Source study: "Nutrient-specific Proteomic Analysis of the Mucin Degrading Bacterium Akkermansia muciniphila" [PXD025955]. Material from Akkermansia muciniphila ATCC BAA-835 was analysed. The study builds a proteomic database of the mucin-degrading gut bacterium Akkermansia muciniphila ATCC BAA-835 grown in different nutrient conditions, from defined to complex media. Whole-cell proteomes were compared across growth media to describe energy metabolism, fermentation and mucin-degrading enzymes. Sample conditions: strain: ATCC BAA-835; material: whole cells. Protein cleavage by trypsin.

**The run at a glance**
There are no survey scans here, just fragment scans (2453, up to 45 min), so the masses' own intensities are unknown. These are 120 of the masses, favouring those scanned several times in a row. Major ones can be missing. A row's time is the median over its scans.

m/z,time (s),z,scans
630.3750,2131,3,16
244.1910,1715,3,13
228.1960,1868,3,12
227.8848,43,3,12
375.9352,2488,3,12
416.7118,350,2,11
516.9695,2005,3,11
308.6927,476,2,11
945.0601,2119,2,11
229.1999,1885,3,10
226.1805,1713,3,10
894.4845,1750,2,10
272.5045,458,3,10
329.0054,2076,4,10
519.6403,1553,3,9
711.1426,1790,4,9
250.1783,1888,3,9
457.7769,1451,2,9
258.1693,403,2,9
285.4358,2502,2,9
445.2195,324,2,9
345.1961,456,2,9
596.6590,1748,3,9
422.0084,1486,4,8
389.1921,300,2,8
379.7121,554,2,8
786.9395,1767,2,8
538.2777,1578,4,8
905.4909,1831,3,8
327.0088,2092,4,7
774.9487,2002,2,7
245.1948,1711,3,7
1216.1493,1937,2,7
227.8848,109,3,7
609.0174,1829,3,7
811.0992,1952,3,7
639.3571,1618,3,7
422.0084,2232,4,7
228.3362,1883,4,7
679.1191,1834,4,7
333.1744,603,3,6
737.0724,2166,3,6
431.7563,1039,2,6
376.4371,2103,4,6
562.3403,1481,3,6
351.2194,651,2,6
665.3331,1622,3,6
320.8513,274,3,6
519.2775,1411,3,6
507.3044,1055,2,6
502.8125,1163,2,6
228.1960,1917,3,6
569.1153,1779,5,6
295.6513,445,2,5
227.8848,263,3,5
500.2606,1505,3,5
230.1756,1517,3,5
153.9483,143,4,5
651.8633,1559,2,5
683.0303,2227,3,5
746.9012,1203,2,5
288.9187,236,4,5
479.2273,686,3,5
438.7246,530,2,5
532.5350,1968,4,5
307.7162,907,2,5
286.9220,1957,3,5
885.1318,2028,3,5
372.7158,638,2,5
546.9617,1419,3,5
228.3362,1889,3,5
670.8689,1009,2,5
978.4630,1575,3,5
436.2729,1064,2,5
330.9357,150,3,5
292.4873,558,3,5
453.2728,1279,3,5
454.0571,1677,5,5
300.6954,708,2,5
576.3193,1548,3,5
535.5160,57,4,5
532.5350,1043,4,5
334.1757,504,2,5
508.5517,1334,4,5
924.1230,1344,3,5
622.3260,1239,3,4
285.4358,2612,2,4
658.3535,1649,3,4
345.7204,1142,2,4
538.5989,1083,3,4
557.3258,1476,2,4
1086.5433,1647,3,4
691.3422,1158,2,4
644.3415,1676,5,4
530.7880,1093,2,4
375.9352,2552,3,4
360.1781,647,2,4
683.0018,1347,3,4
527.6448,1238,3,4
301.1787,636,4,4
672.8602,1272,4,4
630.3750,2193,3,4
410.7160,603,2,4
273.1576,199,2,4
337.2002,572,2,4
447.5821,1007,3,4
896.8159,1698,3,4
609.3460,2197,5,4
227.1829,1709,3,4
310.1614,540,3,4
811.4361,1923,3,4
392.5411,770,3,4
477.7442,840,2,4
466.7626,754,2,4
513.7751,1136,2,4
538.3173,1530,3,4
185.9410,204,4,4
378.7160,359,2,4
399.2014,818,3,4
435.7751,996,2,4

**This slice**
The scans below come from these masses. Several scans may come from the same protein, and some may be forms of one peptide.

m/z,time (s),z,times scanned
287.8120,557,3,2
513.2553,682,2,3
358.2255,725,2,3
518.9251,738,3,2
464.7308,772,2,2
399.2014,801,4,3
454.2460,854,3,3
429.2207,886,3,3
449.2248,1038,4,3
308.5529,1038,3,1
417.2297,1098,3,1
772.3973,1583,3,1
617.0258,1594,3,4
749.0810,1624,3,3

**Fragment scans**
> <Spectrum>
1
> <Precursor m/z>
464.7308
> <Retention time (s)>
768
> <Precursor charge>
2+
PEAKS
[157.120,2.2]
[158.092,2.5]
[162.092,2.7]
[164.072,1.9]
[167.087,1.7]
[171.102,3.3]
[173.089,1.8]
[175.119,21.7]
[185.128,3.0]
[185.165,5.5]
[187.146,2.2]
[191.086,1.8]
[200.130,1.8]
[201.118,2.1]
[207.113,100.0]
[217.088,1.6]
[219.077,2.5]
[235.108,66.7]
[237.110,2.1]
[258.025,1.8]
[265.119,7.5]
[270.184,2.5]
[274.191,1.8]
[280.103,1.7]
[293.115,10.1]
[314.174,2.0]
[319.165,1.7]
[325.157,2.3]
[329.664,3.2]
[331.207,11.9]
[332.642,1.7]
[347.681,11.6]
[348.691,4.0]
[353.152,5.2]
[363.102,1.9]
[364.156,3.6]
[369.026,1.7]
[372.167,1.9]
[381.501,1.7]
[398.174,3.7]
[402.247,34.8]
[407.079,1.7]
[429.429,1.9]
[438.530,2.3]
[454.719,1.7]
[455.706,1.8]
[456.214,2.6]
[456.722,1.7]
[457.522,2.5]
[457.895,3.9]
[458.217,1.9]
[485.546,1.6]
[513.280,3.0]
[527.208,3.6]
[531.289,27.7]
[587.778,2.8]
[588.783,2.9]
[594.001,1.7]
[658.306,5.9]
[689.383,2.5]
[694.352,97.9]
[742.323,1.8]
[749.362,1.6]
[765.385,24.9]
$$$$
Possible sequences:
#1 YAYEAGVR (prob. 99%)
From: 2,3-bisphosphoglycerate-independent phosphoglycerate mutase (gpmI, B2UMU5)
Peaks accounted for:
y1: 175.119
y2: 274.191
y3: 331.207
y4: 402.247
y5: 531.289
y6: 694.352
y6++: 347.681
y7: 765.385
b2: 235.108
b3: 398.174
b4: 527.208
y1-NH3: 158.092
y5-H2O: 513.280
a2: 207.113
p-NH3++: 456.214
int YE-CO: 265.119
int YE: 293.115

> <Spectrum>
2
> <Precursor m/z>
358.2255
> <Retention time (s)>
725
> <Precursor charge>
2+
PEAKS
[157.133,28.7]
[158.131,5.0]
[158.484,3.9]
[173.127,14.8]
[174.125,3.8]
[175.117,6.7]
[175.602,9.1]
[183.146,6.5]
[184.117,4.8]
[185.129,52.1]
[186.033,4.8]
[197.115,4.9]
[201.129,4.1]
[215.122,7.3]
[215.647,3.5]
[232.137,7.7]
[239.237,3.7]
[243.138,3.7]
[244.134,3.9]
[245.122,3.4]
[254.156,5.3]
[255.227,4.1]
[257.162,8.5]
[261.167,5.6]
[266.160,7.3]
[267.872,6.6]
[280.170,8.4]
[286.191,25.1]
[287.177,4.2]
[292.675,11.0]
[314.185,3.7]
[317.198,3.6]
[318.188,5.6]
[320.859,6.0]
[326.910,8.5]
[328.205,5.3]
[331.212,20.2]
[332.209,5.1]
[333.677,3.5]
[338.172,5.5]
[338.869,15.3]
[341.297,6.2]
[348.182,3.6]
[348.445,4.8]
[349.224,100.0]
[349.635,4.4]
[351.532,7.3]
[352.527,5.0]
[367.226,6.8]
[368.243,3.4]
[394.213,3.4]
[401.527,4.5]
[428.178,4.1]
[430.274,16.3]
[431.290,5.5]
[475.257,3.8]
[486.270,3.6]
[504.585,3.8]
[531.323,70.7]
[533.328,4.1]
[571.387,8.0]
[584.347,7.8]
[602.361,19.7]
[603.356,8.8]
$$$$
Possible sequences:
#1 IATVVGR (prob. 90%)
From: 2,3-bisphosphoglycerate-independent phosphoglycerate mutase (gpmI, B2UMU5)
Peaks accounted for:
y1: 175.117
y2: 232.137
y3: 331.212
y4: 430.274
y5: 531.323
y6: 602.361
b2: 185.129
y3-NH3: 314.185
y5-H2O++: 257.162
y6-H2O: 584.347
y6-H2O++: 292.675
a2: 157.133
p-H2O++: 349.224

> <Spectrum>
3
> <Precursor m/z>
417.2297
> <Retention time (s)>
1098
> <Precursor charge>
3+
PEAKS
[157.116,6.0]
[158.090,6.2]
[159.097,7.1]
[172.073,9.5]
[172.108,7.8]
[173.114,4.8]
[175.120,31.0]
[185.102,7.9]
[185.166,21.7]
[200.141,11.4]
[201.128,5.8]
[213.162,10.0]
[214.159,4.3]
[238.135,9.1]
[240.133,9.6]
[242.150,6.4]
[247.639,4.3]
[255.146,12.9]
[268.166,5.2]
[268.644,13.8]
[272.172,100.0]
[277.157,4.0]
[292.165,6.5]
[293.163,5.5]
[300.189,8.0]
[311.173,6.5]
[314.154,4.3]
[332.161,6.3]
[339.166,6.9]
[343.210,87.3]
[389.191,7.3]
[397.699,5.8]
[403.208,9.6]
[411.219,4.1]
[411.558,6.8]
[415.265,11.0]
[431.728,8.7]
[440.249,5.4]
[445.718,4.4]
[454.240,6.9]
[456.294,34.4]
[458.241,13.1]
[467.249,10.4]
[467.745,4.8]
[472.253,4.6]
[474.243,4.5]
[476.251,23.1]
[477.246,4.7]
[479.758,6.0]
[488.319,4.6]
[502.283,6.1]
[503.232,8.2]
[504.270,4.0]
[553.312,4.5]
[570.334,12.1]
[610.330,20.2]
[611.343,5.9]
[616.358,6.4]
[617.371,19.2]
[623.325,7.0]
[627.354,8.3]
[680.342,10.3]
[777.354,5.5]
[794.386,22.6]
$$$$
Possible sequences:
#1 KYPSFGNLAPR (prob. 99%)
From: succinate dehydrogenase (Amuc_0985, B2UQS9)
Peaks accounted for:
y1: 175.120
y2: 272.172
y3: 343.210
y3++: 172.108
y4: 456.294
y5: 570.334
y6: 627.354
y9++: 479.758
b2: 292.165
b4: 476.251
b5: 623.325
b6: 680.342
b7: 794.386
b7++: 397.699
b8++: 454.240
y1-NH3: 158.090
y2-NH3: 255.146
y5-NH3: 553.312
y5-NH3++: 277.157
y6-NH3: 610.330
b4-H2O: 458.241
b6-NH3++: 332.161
b7-NH3: 777.354
b8-NH3++: 445.718
p-H2O+++: 411.219
p-NH3+++: 411.558
int GN: 172.073

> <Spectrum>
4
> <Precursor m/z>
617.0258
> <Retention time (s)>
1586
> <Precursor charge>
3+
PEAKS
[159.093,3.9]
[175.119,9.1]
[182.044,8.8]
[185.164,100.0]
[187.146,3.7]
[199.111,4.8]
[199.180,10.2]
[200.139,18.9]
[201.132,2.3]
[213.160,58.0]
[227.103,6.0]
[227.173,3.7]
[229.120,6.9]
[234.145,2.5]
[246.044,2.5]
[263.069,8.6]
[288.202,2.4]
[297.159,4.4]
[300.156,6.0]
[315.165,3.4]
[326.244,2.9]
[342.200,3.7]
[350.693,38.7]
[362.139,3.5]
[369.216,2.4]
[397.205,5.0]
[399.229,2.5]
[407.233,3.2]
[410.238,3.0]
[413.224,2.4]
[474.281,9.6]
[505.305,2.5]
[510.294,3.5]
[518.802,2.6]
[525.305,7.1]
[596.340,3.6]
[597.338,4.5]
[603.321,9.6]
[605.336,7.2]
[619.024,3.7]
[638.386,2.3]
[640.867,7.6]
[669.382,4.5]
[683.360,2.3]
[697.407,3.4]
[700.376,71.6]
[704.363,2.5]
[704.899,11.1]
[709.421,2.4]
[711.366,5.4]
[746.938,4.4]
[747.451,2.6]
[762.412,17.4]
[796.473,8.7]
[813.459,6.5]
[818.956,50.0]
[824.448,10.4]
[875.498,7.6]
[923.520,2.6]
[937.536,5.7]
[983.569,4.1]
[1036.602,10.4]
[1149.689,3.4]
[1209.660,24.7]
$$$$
Possible sequences:
#1 VLIDAKPEGLLPEWLR (prob. 99%)
From: Chaperone protein HtpG (htpG, B2UP42)
Peaks accounted for:
y1: 175.119
y2: 288.202
y3: 474.281
y4: 603.321
y5: 700.376
y5++: 350.693
y6: 813.459
y6++: 407.233
y8: 983.569
y10: 1209.660
y10++: 605.336
y11++: 669.382
y12++: 704.899
y13++: 762.412
y14++: 818.956
y15++: 875.498
b2: 213.160
b3: 326.244
b9: 923.520
b10: 1036.602
b10++: 518.802
b11: 1149.689
b10-NH3++: 510.294
a2: 185.164
int LI-CO: 199.180
int AK: 200.139
int PE: 227.103
int LI: 227.173
int ID: 229.120
int IDA: 300.156
int DAK: 315.165
int LID: 342.200
int PEGL: 397.205
imm W: 159.093

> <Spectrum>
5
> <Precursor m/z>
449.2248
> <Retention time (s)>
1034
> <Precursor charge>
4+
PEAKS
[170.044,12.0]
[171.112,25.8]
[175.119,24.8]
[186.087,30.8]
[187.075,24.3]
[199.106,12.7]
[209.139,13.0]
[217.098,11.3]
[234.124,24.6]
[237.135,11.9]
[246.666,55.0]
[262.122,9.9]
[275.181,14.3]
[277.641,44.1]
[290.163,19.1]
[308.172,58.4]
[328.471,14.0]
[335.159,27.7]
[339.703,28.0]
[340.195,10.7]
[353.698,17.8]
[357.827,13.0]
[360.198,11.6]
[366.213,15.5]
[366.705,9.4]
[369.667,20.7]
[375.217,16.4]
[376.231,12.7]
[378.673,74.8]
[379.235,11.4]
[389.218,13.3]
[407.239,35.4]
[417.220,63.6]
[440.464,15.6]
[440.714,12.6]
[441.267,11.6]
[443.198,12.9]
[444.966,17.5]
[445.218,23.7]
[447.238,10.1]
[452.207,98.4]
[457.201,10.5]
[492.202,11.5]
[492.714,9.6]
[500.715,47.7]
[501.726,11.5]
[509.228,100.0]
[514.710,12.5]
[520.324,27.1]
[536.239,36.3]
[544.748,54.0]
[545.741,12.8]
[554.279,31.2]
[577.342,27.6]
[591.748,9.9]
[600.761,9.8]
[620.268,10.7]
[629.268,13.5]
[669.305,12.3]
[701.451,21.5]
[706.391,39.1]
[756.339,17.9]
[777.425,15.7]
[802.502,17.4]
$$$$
Possible sequences:
#1 GLHVLGEANFSDHGANR (prob. 99%)
From: succinate dehydrogenase (Amuc_0985, B2UQS9)
Peaks accounted for:
y1: 175.119
y3: 360.198
y4: 417.220
y5: 554.279
y5++: 277.641
y6: 669.305
y6++: 335.159
y7: 756.339
y7++: 378.673
y8++: 452.207
y9++: 509.228
y10++: 544.748
b2: 171.112
b3: 308.172
b4: 407.239
b5: 520.324
b6: 577.342
b7: 706.391
b7++: 353.698
b8: 777.425
b8++: 389.218
y7-H2O++: 369.667
y8-H2O++: 443.198
y9-NH3++: 500.715
y10-NH3++: 536.239
y11-NH3++: 600.761
y12-NH3++: 629.268
b3-H2O: 290.163
p-NH3++++: 444.966
int AN: 186.087
int HV-CO: 209.139
int HV: 237.135
p-NH3++++ isotope: 445.218

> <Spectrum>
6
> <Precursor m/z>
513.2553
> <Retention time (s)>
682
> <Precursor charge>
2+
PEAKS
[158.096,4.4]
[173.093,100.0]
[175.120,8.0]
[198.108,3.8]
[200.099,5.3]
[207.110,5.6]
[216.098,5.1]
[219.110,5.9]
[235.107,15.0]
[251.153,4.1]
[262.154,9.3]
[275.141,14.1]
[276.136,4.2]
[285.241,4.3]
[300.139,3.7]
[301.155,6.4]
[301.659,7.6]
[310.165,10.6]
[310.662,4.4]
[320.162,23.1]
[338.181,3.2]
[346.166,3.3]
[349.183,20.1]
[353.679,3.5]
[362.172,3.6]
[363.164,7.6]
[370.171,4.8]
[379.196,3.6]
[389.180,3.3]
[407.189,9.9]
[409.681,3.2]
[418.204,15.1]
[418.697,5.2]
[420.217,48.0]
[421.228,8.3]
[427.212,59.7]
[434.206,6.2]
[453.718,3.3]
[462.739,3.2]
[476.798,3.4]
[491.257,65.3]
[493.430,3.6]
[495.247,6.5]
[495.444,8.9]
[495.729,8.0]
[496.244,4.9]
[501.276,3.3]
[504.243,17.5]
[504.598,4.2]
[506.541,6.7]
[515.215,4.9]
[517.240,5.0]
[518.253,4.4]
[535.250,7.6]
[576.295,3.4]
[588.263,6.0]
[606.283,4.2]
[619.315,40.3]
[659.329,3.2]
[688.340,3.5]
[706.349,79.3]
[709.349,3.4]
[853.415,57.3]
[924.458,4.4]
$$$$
Possible sequences:
#1 TAFSQAASSR (prob. 99%)
From: 2,3-bisphosphoglycerate-independent phosphoglycerate mutase (gpmI, B2UMU5)
Peaks accounted for:
y1: 175.120
y2: 262.154
y3: 349.183
y4: 420.217
y5: 491.257
y6: 619.315
y6++: 310.165
y7: 706.349
y7++: 353.679
y8: 853.415
y8++: 427.212
y9: 924.458
y9++: 462.739
b2: 173.093
b3: 320.162
b4: 407.189
b5: 535.250
b6: 606.283
y6-H2O++: 301.155
y7-H2O: 688.340
y8-H2O++: 418.204
y8-NH3++: 418.697
y9-H2O++: 453.718
b4-H2O: 389.180
b5-H2O: 517.240
a4: 379.196
p-H2O++: 504.243
int SQ: 216.098
int FS: 235.107
int FSQ: 363.164
int AFSQ: 434.206

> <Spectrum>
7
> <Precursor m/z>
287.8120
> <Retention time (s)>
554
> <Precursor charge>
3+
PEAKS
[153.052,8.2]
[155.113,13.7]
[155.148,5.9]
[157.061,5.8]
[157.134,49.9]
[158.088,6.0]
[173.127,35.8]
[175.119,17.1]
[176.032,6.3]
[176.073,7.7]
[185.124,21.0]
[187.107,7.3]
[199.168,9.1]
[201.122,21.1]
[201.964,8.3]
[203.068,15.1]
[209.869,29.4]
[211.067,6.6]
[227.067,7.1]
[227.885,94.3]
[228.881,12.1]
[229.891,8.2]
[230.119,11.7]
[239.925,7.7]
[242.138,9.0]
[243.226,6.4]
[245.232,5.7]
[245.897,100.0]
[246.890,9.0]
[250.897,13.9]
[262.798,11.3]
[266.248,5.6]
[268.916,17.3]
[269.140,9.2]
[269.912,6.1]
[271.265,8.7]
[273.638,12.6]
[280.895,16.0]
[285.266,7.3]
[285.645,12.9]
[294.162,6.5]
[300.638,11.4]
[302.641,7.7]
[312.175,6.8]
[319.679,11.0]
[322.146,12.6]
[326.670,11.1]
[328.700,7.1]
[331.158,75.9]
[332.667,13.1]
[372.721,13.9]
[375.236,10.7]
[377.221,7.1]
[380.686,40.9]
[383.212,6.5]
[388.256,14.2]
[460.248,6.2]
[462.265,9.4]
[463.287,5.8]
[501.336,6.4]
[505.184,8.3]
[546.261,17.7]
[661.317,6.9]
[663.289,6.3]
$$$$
Possible sequences:
#1 TVDSFHR (prob. 90%)
From: succinate dehydrogenase (Amuc_0985, B2UQS9)
Peaks accounted for:
y1: 175.119
y2: 312.175
y4++: 273.638
y5: 661.317
y5++: 331.158
y6++: 380.686
b2: 201.122
y1-NH3: 158.088
y2-H2O: 294.162
y5-H2O++: 322.146
a2: 173.127

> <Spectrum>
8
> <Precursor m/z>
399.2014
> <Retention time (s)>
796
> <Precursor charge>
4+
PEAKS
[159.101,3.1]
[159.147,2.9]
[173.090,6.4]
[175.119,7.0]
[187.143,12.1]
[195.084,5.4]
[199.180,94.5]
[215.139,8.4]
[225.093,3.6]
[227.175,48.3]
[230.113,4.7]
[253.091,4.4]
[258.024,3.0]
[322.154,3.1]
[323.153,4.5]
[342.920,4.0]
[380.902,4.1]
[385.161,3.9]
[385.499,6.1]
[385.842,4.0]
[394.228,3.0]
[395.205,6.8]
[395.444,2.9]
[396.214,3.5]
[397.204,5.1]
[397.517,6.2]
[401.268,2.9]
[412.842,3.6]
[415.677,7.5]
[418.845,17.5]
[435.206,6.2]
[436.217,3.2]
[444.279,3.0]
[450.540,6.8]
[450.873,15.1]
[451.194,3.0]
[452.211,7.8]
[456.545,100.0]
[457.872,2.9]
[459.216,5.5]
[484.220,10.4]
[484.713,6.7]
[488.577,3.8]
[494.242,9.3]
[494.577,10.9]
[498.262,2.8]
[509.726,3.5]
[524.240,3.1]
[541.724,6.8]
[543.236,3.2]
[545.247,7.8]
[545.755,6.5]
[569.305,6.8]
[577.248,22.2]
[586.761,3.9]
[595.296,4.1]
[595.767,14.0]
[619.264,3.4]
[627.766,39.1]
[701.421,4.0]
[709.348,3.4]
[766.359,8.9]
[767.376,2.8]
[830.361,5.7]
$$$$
Possible sequences:
#1 LLITADHGNAEHM[Oxidation]R (prob. 99%)
From: 2,3-bisphosphoglycerate-independent phosphoglycerate mutase (gpmI, B2UMU5)
Peaks accounted for:
y1: 175.119
y2: 322.154
y3: 459.216
y3++: 230.113
y7: 830.361
y7++: 415.677
y8++: 484.220
y9++: 541.724
y10++: 577.248
y10+++: 385.161
y11++: 627.766
y11+++: 418.845
y12+++: 456.545
y13+++: 494.242
b2: 227.175
y5-CH4SO: 595.296
y7-CH4SO: 766.359
y8-CH4SO++: 452.211
y9-CH4SO++: 509.726
y10-CH4SO++: 545.247
y11-CH4SO++: 595.767
y11-NH3++: 619.264
a2: 199.180
int IT-CO: 187.143
int IT: 215.139
int DH: 253.091
y13+++ isotope: 494.577

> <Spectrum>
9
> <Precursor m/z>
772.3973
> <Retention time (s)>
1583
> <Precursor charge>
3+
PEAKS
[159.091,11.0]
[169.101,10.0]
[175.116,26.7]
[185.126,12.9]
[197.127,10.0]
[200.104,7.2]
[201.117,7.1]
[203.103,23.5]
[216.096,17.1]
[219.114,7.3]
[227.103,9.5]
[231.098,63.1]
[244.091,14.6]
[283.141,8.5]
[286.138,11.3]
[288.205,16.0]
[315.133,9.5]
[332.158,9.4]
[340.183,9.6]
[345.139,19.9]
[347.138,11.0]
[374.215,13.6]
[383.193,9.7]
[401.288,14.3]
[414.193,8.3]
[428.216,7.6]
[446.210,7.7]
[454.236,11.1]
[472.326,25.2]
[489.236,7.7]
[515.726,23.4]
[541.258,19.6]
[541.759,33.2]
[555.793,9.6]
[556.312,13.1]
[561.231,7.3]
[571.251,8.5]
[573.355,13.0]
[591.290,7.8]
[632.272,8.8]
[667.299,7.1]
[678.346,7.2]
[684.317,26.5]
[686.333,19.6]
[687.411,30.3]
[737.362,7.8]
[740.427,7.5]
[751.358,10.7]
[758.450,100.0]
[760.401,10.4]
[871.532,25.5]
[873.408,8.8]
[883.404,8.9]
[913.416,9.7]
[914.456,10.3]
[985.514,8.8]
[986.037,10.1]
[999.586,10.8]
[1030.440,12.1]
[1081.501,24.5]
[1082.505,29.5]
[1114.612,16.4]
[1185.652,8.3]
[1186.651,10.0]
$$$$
Possible sequences:
#1 TENPELAQM[Oxidation]VADQIANTALLR picked at isotope +1 (prob. 99%)
From: Chaperone protein HtpG (htpG, B2UP42)
Peaks accounted for:
y1: 175.116
y2: 288.205
y3: 401.288
y4: 472.326
y6: 687.411
y7: 758.450
y8: 871.532
y9: 999.586
y10: 1114.612
y11: 1185.652
y18++: 985.514
b2: 231.098
b3: 345.139
b6: 684.317
b8: 883.404
b9: 1030.440
b6-NH3: 667.299
a2: 203.103
int LA: 185.126
int AQ: 200.104
int NT: 216.096
int PE: 227.103
int EN: 244.091
int VAD: 286.138
int PEL: 340.183
int AQM[Oxidation]: 347.138
int VADQ: 414.193
y11 isotope: 1186.651

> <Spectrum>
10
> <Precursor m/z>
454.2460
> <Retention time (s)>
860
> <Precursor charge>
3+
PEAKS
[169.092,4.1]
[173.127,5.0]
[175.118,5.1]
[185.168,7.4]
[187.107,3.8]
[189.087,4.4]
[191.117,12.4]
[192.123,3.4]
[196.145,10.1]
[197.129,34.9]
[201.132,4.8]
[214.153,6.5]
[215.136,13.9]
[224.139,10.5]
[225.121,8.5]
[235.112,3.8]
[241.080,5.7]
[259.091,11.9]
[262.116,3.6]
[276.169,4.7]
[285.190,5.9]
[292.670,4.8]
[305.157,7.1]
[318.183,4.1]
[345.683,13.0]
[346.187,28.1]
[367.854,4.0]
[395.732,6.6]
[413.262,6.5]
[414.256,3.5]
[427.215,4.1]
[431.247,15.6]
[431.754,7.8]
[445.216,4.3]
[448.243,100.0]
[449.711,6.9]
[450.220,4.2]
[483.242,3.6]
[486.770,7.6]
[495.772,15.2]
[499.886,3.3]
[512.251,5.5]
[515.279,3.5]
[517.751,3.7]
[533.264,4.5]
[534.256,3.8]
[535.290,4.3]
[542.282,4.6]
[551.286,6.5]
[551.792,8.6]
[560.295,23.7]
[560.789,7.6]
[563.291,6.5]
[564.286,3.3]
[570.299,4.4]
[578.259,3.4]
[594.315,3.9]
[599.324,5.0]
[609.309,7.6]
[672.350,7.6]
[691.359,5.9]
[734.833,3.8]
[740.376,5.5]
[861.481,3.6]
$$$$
Possible sequences:
#1 QLEEAVRPYGAK (prob. 90%)
From: 2,3-bisphosphoglycerate-independent phosphoglycerate mutase (gpmI, B2UMU5)
Peaks accounted for:
y5: 535.290
y7++: 395.732
y8: 861.481
y8++: 431.247
y9++: 495.772
y10++: 560.295
y9-H2O++: 486.770
y10-H2O++: 551.286
b2-H2O: 224.139
b2-NH3: 225.121
b10-H2O++: 563.291
a2: 214.153
p-H2O+++: 448.243
y10-H2O++ isotope: 551.792

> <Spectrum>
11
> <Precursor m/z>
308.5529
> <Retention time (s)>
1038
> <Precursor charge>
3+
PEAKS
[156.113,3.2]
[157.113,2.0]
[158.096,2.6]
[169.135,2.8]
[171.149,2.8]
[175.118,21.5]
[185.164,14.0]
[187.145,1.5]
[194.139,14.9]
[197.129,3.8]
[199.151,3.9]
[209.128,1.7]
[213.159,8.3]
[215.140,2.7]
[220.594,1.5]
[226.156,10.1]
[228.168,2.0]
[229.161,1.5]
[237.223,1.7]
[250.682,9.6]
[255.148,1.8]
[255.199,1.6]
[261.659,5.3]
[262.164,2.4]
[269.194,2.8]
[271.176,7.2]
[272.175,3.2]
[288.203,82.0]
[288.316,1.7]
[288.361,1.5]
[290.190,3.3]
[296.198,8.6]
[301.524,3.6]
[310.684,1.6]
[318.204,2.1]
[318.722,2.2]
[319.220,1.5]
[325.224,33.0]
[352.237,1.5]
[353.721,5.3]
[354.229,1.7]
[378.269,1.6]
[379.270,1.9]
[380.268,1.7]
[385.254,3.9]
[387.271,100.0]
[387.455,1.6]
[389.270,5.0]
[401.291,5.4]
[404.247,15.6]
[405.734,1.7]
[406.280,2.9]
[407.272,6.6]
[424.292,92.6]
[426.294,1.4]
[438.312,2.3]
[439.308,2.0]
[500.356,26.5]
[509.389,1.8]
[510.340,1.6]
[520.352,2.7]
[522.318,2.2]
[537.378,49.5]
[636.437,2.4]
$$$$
Possible sequences:
#1 KPVVLVIR (prob. 99%)
From: 2,3-bisphosphoglycerate-independent phosphoglycerate mutase (gpmI, B2UMU5)
Peaks accounted for:
y1: 175.118
y2: 288.203
y3: 387.271
y3++: 194.139
y4: 500.356
y4++: 250.682
b2: 226.156
b3: 325.224
b4: 424.292
b5: 537.378
b5++: 269.194
b6++: 318.722
y2-NH3: 271.176
b2-NH3: 209.128
b4-H2O: 406.280
b5-NH3: 520.352
int PV-CO: 169.135
int VL-CO: 185.164
int PV: 197.129
int VL: 213.159
int PVV: 296.198

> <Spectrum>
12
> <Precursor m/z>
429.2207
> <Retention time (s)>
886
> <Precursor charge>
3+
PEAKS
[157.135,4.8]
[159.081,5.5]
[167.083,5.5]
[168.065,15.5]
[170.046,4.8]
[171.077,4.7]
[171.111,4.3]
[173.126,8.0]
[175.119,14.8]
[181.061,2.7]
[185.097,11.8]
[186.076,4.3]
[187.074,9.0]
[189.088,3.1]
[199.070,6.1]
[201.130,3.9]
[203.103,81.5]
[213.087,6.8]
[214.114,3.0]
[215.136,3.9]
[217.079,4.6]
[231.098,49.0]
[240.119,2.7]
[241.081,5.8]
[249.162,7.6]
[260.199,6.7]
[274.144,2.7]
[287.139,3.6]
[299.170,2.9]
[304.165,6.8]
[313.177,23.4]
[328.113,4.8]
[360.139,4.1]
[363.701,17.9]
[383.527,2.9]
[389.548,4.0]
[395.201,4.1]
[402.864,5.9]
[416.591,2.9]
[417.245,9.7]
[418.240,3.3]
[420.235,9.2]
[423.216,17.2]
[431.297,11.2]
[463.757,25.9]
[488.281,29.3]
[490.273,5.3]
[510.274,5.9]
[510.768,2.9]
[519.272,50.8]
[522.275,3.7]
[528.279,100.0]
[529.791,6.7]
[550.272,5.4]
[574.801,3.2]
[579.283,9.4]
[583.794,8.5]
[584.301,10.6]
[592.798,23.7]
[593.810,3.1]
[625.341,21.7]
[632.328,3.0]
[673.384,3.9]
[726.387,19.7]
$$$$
Possible sequences:
#1 TEESLTHAIER (prob. 99%)
From: succinate dehydrogenase (Amuc_0985, B2UQS9)
Peaks accounted for:
y1: 175.119
y2: 304.165
y3: 417.245
y4: 488.281
y5: 625.341
y5++: 313.177
y6: 726.387
y6++: 363.701
y7++: 420.235
y8++: 463.757
y9++: 528.279
y10++: 592.798
b2: 231.098
b3: 360.139
y2-NH3: 287.139
y9-H2O++: 519.272
y10-H2O++: 583.794
b2-H2O: 213.087
a2: 203.103
p-H2O+++: 423.216

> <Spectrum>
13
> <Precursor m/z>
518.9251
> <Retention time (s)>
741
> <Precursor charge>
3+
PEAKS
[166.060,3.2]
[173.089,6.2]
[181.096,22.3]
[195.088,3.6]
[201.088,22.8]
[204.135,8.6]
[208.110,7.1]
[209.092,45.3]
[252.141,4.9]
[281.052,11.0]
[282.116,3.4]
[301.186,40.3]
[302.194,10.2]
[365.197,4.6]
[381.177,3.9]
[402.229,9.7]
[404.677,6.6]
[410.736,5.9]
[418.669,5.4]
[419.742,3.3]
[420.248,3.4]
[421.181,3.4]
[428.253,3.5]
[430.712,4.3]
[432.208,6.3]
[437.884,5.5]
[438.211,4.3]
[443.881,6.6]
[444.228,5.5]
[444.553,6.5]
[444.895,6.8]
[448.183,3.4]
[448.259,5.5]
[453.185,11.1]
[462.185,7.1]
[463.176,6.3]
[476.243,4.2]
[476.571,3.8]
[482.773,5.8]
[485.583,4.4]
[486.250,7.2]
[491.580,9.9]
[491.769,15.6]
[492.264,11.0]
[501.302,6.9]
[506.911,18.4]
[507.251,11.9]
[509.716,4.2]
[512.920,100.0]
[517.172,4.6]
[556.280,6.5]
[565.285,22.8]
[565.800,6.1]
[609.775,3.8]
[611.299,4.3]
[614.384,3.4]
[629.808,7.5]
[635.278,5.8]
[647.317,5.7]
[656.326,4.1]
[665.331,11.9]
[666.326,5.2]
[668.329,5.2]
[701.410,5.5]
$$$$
Possible sequences:
#1 QPAEM[Oxidation]SGHSLVTPGK (prob. 99%)
From: 2,3-bisphosphoglycerate-independent phosphoglycerate mutase (gpmI, B2UMU5)
Peaks accounted for:
y2: 204.135
y3: 301.186
y4: 402.229
y5: 501.302
y6: 614.384
y7: 701.410
y8++: 419.742
y9++: 448.259
y10++: 491.769
y11++: 565.285
y12++: 629.808
y13++: 665.331
y8-H2O++: 410.736
y11-H2O++: 556.280
y13-H2O++: 656.326
b2-H2O: 208.110
b2-NH3: 209.092
b8-H2O++: 418.669
b9-H2O++: 462.185
p-H2O+++: 512.920
int GH: 195.088
int AE: 201.088
y8++ isotope: 420.248

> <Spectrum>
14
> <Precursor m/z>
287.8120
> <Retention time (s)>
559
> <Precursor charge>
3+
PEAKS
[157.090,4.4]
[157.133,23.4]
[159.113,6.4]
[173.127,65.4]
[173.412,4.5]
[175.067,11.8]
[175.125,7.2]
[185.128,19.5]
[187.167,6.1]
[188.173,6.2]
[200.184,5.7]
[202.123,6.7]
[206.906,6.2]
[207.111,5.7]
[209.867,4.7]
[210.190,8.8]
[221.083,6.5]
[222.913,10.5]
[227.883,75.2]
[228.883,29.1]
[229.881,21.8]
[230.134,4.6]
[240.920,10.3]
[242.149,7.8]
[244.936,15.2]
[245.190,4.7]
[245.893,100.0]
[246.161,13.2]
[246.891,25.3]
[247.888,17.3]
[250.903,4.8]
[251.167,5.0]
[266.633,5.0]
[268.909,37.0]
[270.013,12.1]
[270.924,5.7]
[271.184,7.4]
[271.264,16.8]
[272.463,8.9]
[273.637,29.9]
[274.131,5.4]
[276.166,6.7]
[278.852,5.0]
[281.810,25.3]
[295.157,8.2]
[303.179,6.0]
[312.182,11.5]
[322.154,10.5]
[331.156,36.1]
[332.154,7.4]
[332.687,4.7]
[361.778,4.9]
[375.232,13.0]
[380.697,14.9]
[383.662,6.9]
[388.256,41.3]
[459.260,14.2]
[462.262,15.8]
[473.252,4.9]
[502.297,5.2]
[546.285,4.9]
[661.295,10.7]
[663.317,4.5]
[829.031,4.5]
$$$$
The same precursor as scan 7 and at about the same time. Shared peaks include scan 7's y2, y4++ and y5++.
Possible sequences:
#1 TVDSFHR (prob. 80%)
From: succinate dehydrogenase (Amuc_0985, B2UQS9), if the peptide is right
Peaks accounted for:
y2: 312.182
y4: 546.285
y4++: 273.637
y5: 661.295
y5++: 331.156
y6++: 380.697
y2-NH3: 295.157
y5-H2O++: 322.154
a2: 173.127
p-H2O+++: 281.810

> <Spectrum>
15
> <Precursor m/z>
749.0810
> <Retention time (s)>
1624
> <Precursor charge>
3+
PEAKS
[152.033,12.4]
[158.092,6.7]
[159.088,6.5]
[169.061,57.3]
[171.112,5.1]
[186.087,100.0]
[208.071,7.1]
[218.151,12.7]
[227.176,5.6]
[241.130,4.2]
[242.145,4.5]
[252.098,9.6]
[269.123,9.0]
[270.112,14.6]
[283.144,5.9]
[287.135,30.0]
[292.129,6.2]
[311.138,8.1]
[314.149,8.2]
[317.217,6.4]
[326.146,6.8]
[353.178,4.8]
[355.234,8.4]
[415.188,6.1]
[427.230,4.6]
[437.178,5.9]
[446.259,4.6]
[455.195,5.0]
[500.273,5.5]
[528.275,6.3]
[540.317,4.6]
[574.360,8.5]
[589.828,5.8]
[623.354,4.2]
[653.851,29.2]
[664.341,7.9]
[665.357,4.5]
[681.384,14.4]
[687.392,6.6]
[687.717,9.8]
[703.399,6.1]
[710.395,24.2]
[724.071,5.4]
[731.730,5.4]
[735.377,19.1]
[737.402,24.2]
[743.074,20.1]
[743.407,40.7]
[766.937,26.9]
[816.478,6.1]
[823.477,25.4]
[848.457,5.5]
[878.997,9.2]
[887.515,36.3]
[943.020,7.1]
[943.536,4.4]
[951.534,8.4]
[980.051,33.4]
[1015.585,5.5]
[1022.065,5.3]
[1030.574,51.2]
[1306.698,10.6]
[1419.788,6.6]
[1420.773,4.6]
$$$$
Possible sequences:
#1 GQTGQQLLLGAYQALEKEVAK (prob. 99%)
From: succinate dehydrogenase (Amuc_0985, B2UQS9)
Peaks accounted for:
y2: 218.151
y3: 317.217
y4: 446.259
y5: 574.360
y6: 703.399
y7: 816.478
y8: 887.515
y9: 1015.585
y10++: 589.828
y12: 1306.698
y12++: 653.851
y13: 1419.788
y13++: 710.395
y14++: 766.937
y15++: 823.477
y17++: 951.534
y18++: 980.051
y19++: 1030.574
b2: 186.087
b3: 287.135
y16-NH3++: 878.997
y17-NH3++: 943.020
y19-NH3++: 1022.065
b2-NH3: 169.061
b3-H2O: 269.123
b3-NH3: 270.112
b4-H2O: 326.146
b5-NH3: 455.195
a2: 158.092
p-H2O+++: 743.074
p-NH3+++: 743.407
int LG: 171.112
int LL: 227.176
int YQ: 292.129
int QLL: 355.234
int GQQL: 427.230
int LEKE: 500.273

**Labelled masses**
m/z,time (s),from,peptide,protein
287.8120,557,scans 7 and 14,TVDSFHR,succinate dehydrogenase (B2UQS9)
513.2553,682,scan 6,TAFSQAASSR,gpmI
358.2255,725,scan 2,IATVVGR,gpmI
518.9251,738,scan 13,QPAEM[Oxidation]SGHSLVTPGK,gpmI
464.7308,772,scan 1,YAYEAGVR,gpmI
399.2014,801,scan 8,LLITADHGNAEHM[Oxidation]R,gpmI
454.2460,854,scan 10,QLEEAVRPYGAK,gpmI
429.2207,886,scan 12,TEESLTHAIER,succinate dehydrogenase (B2UQS9)
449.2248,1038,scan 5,GLHVLGEANFSDHGANR,succinate dehydrogenase (B2UQS9)
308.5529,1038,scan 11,KPVVLVIR,gpmI
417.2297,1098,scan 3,KYPSFGNLAPR,succinate dehydrogenase (B2UQS9)
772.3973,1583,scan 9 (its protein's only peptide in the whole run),TENPELAQM[Oxidation]VADQIANTALLR picked at isotope +1,htpG (rests on one peptide)
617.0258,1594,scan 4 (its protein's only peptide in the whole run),VLIDAKPEGLLPEWLR,htpG (rests on one peptide)
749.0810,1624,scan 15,GQTGQQLLLGAYQALEKEVAK,succinate dehydrogenase (B2UQS9)

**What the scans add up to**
- Scans 1, 2, 6, 8, 10, 11 and 13: 7 peptides of 2,3-bisphosphoglycerate-independent phosphoglycerate mutase (gpmI, B2UMU5). These scans cover residues 5-12, 106-115, 140-147, 171-189, 438-451 and 500-514 of its 514 residues.
- Scans 3, 5, 7, 12 and 15: 5 peptides of succinate dehydrogenase (Amuc_0985, B2UQS9). These scans cover residues 168-188, 335-345, 434-450, 512-518 and 533-543 of its 652 residues. Scan 14 may belong here too.
- Scans 4 and 9: 2 peptides of Chaperone protein HtpG (htpG, B2UP42). These scans cover residues 291-306 and 569-589 of its 613 residues.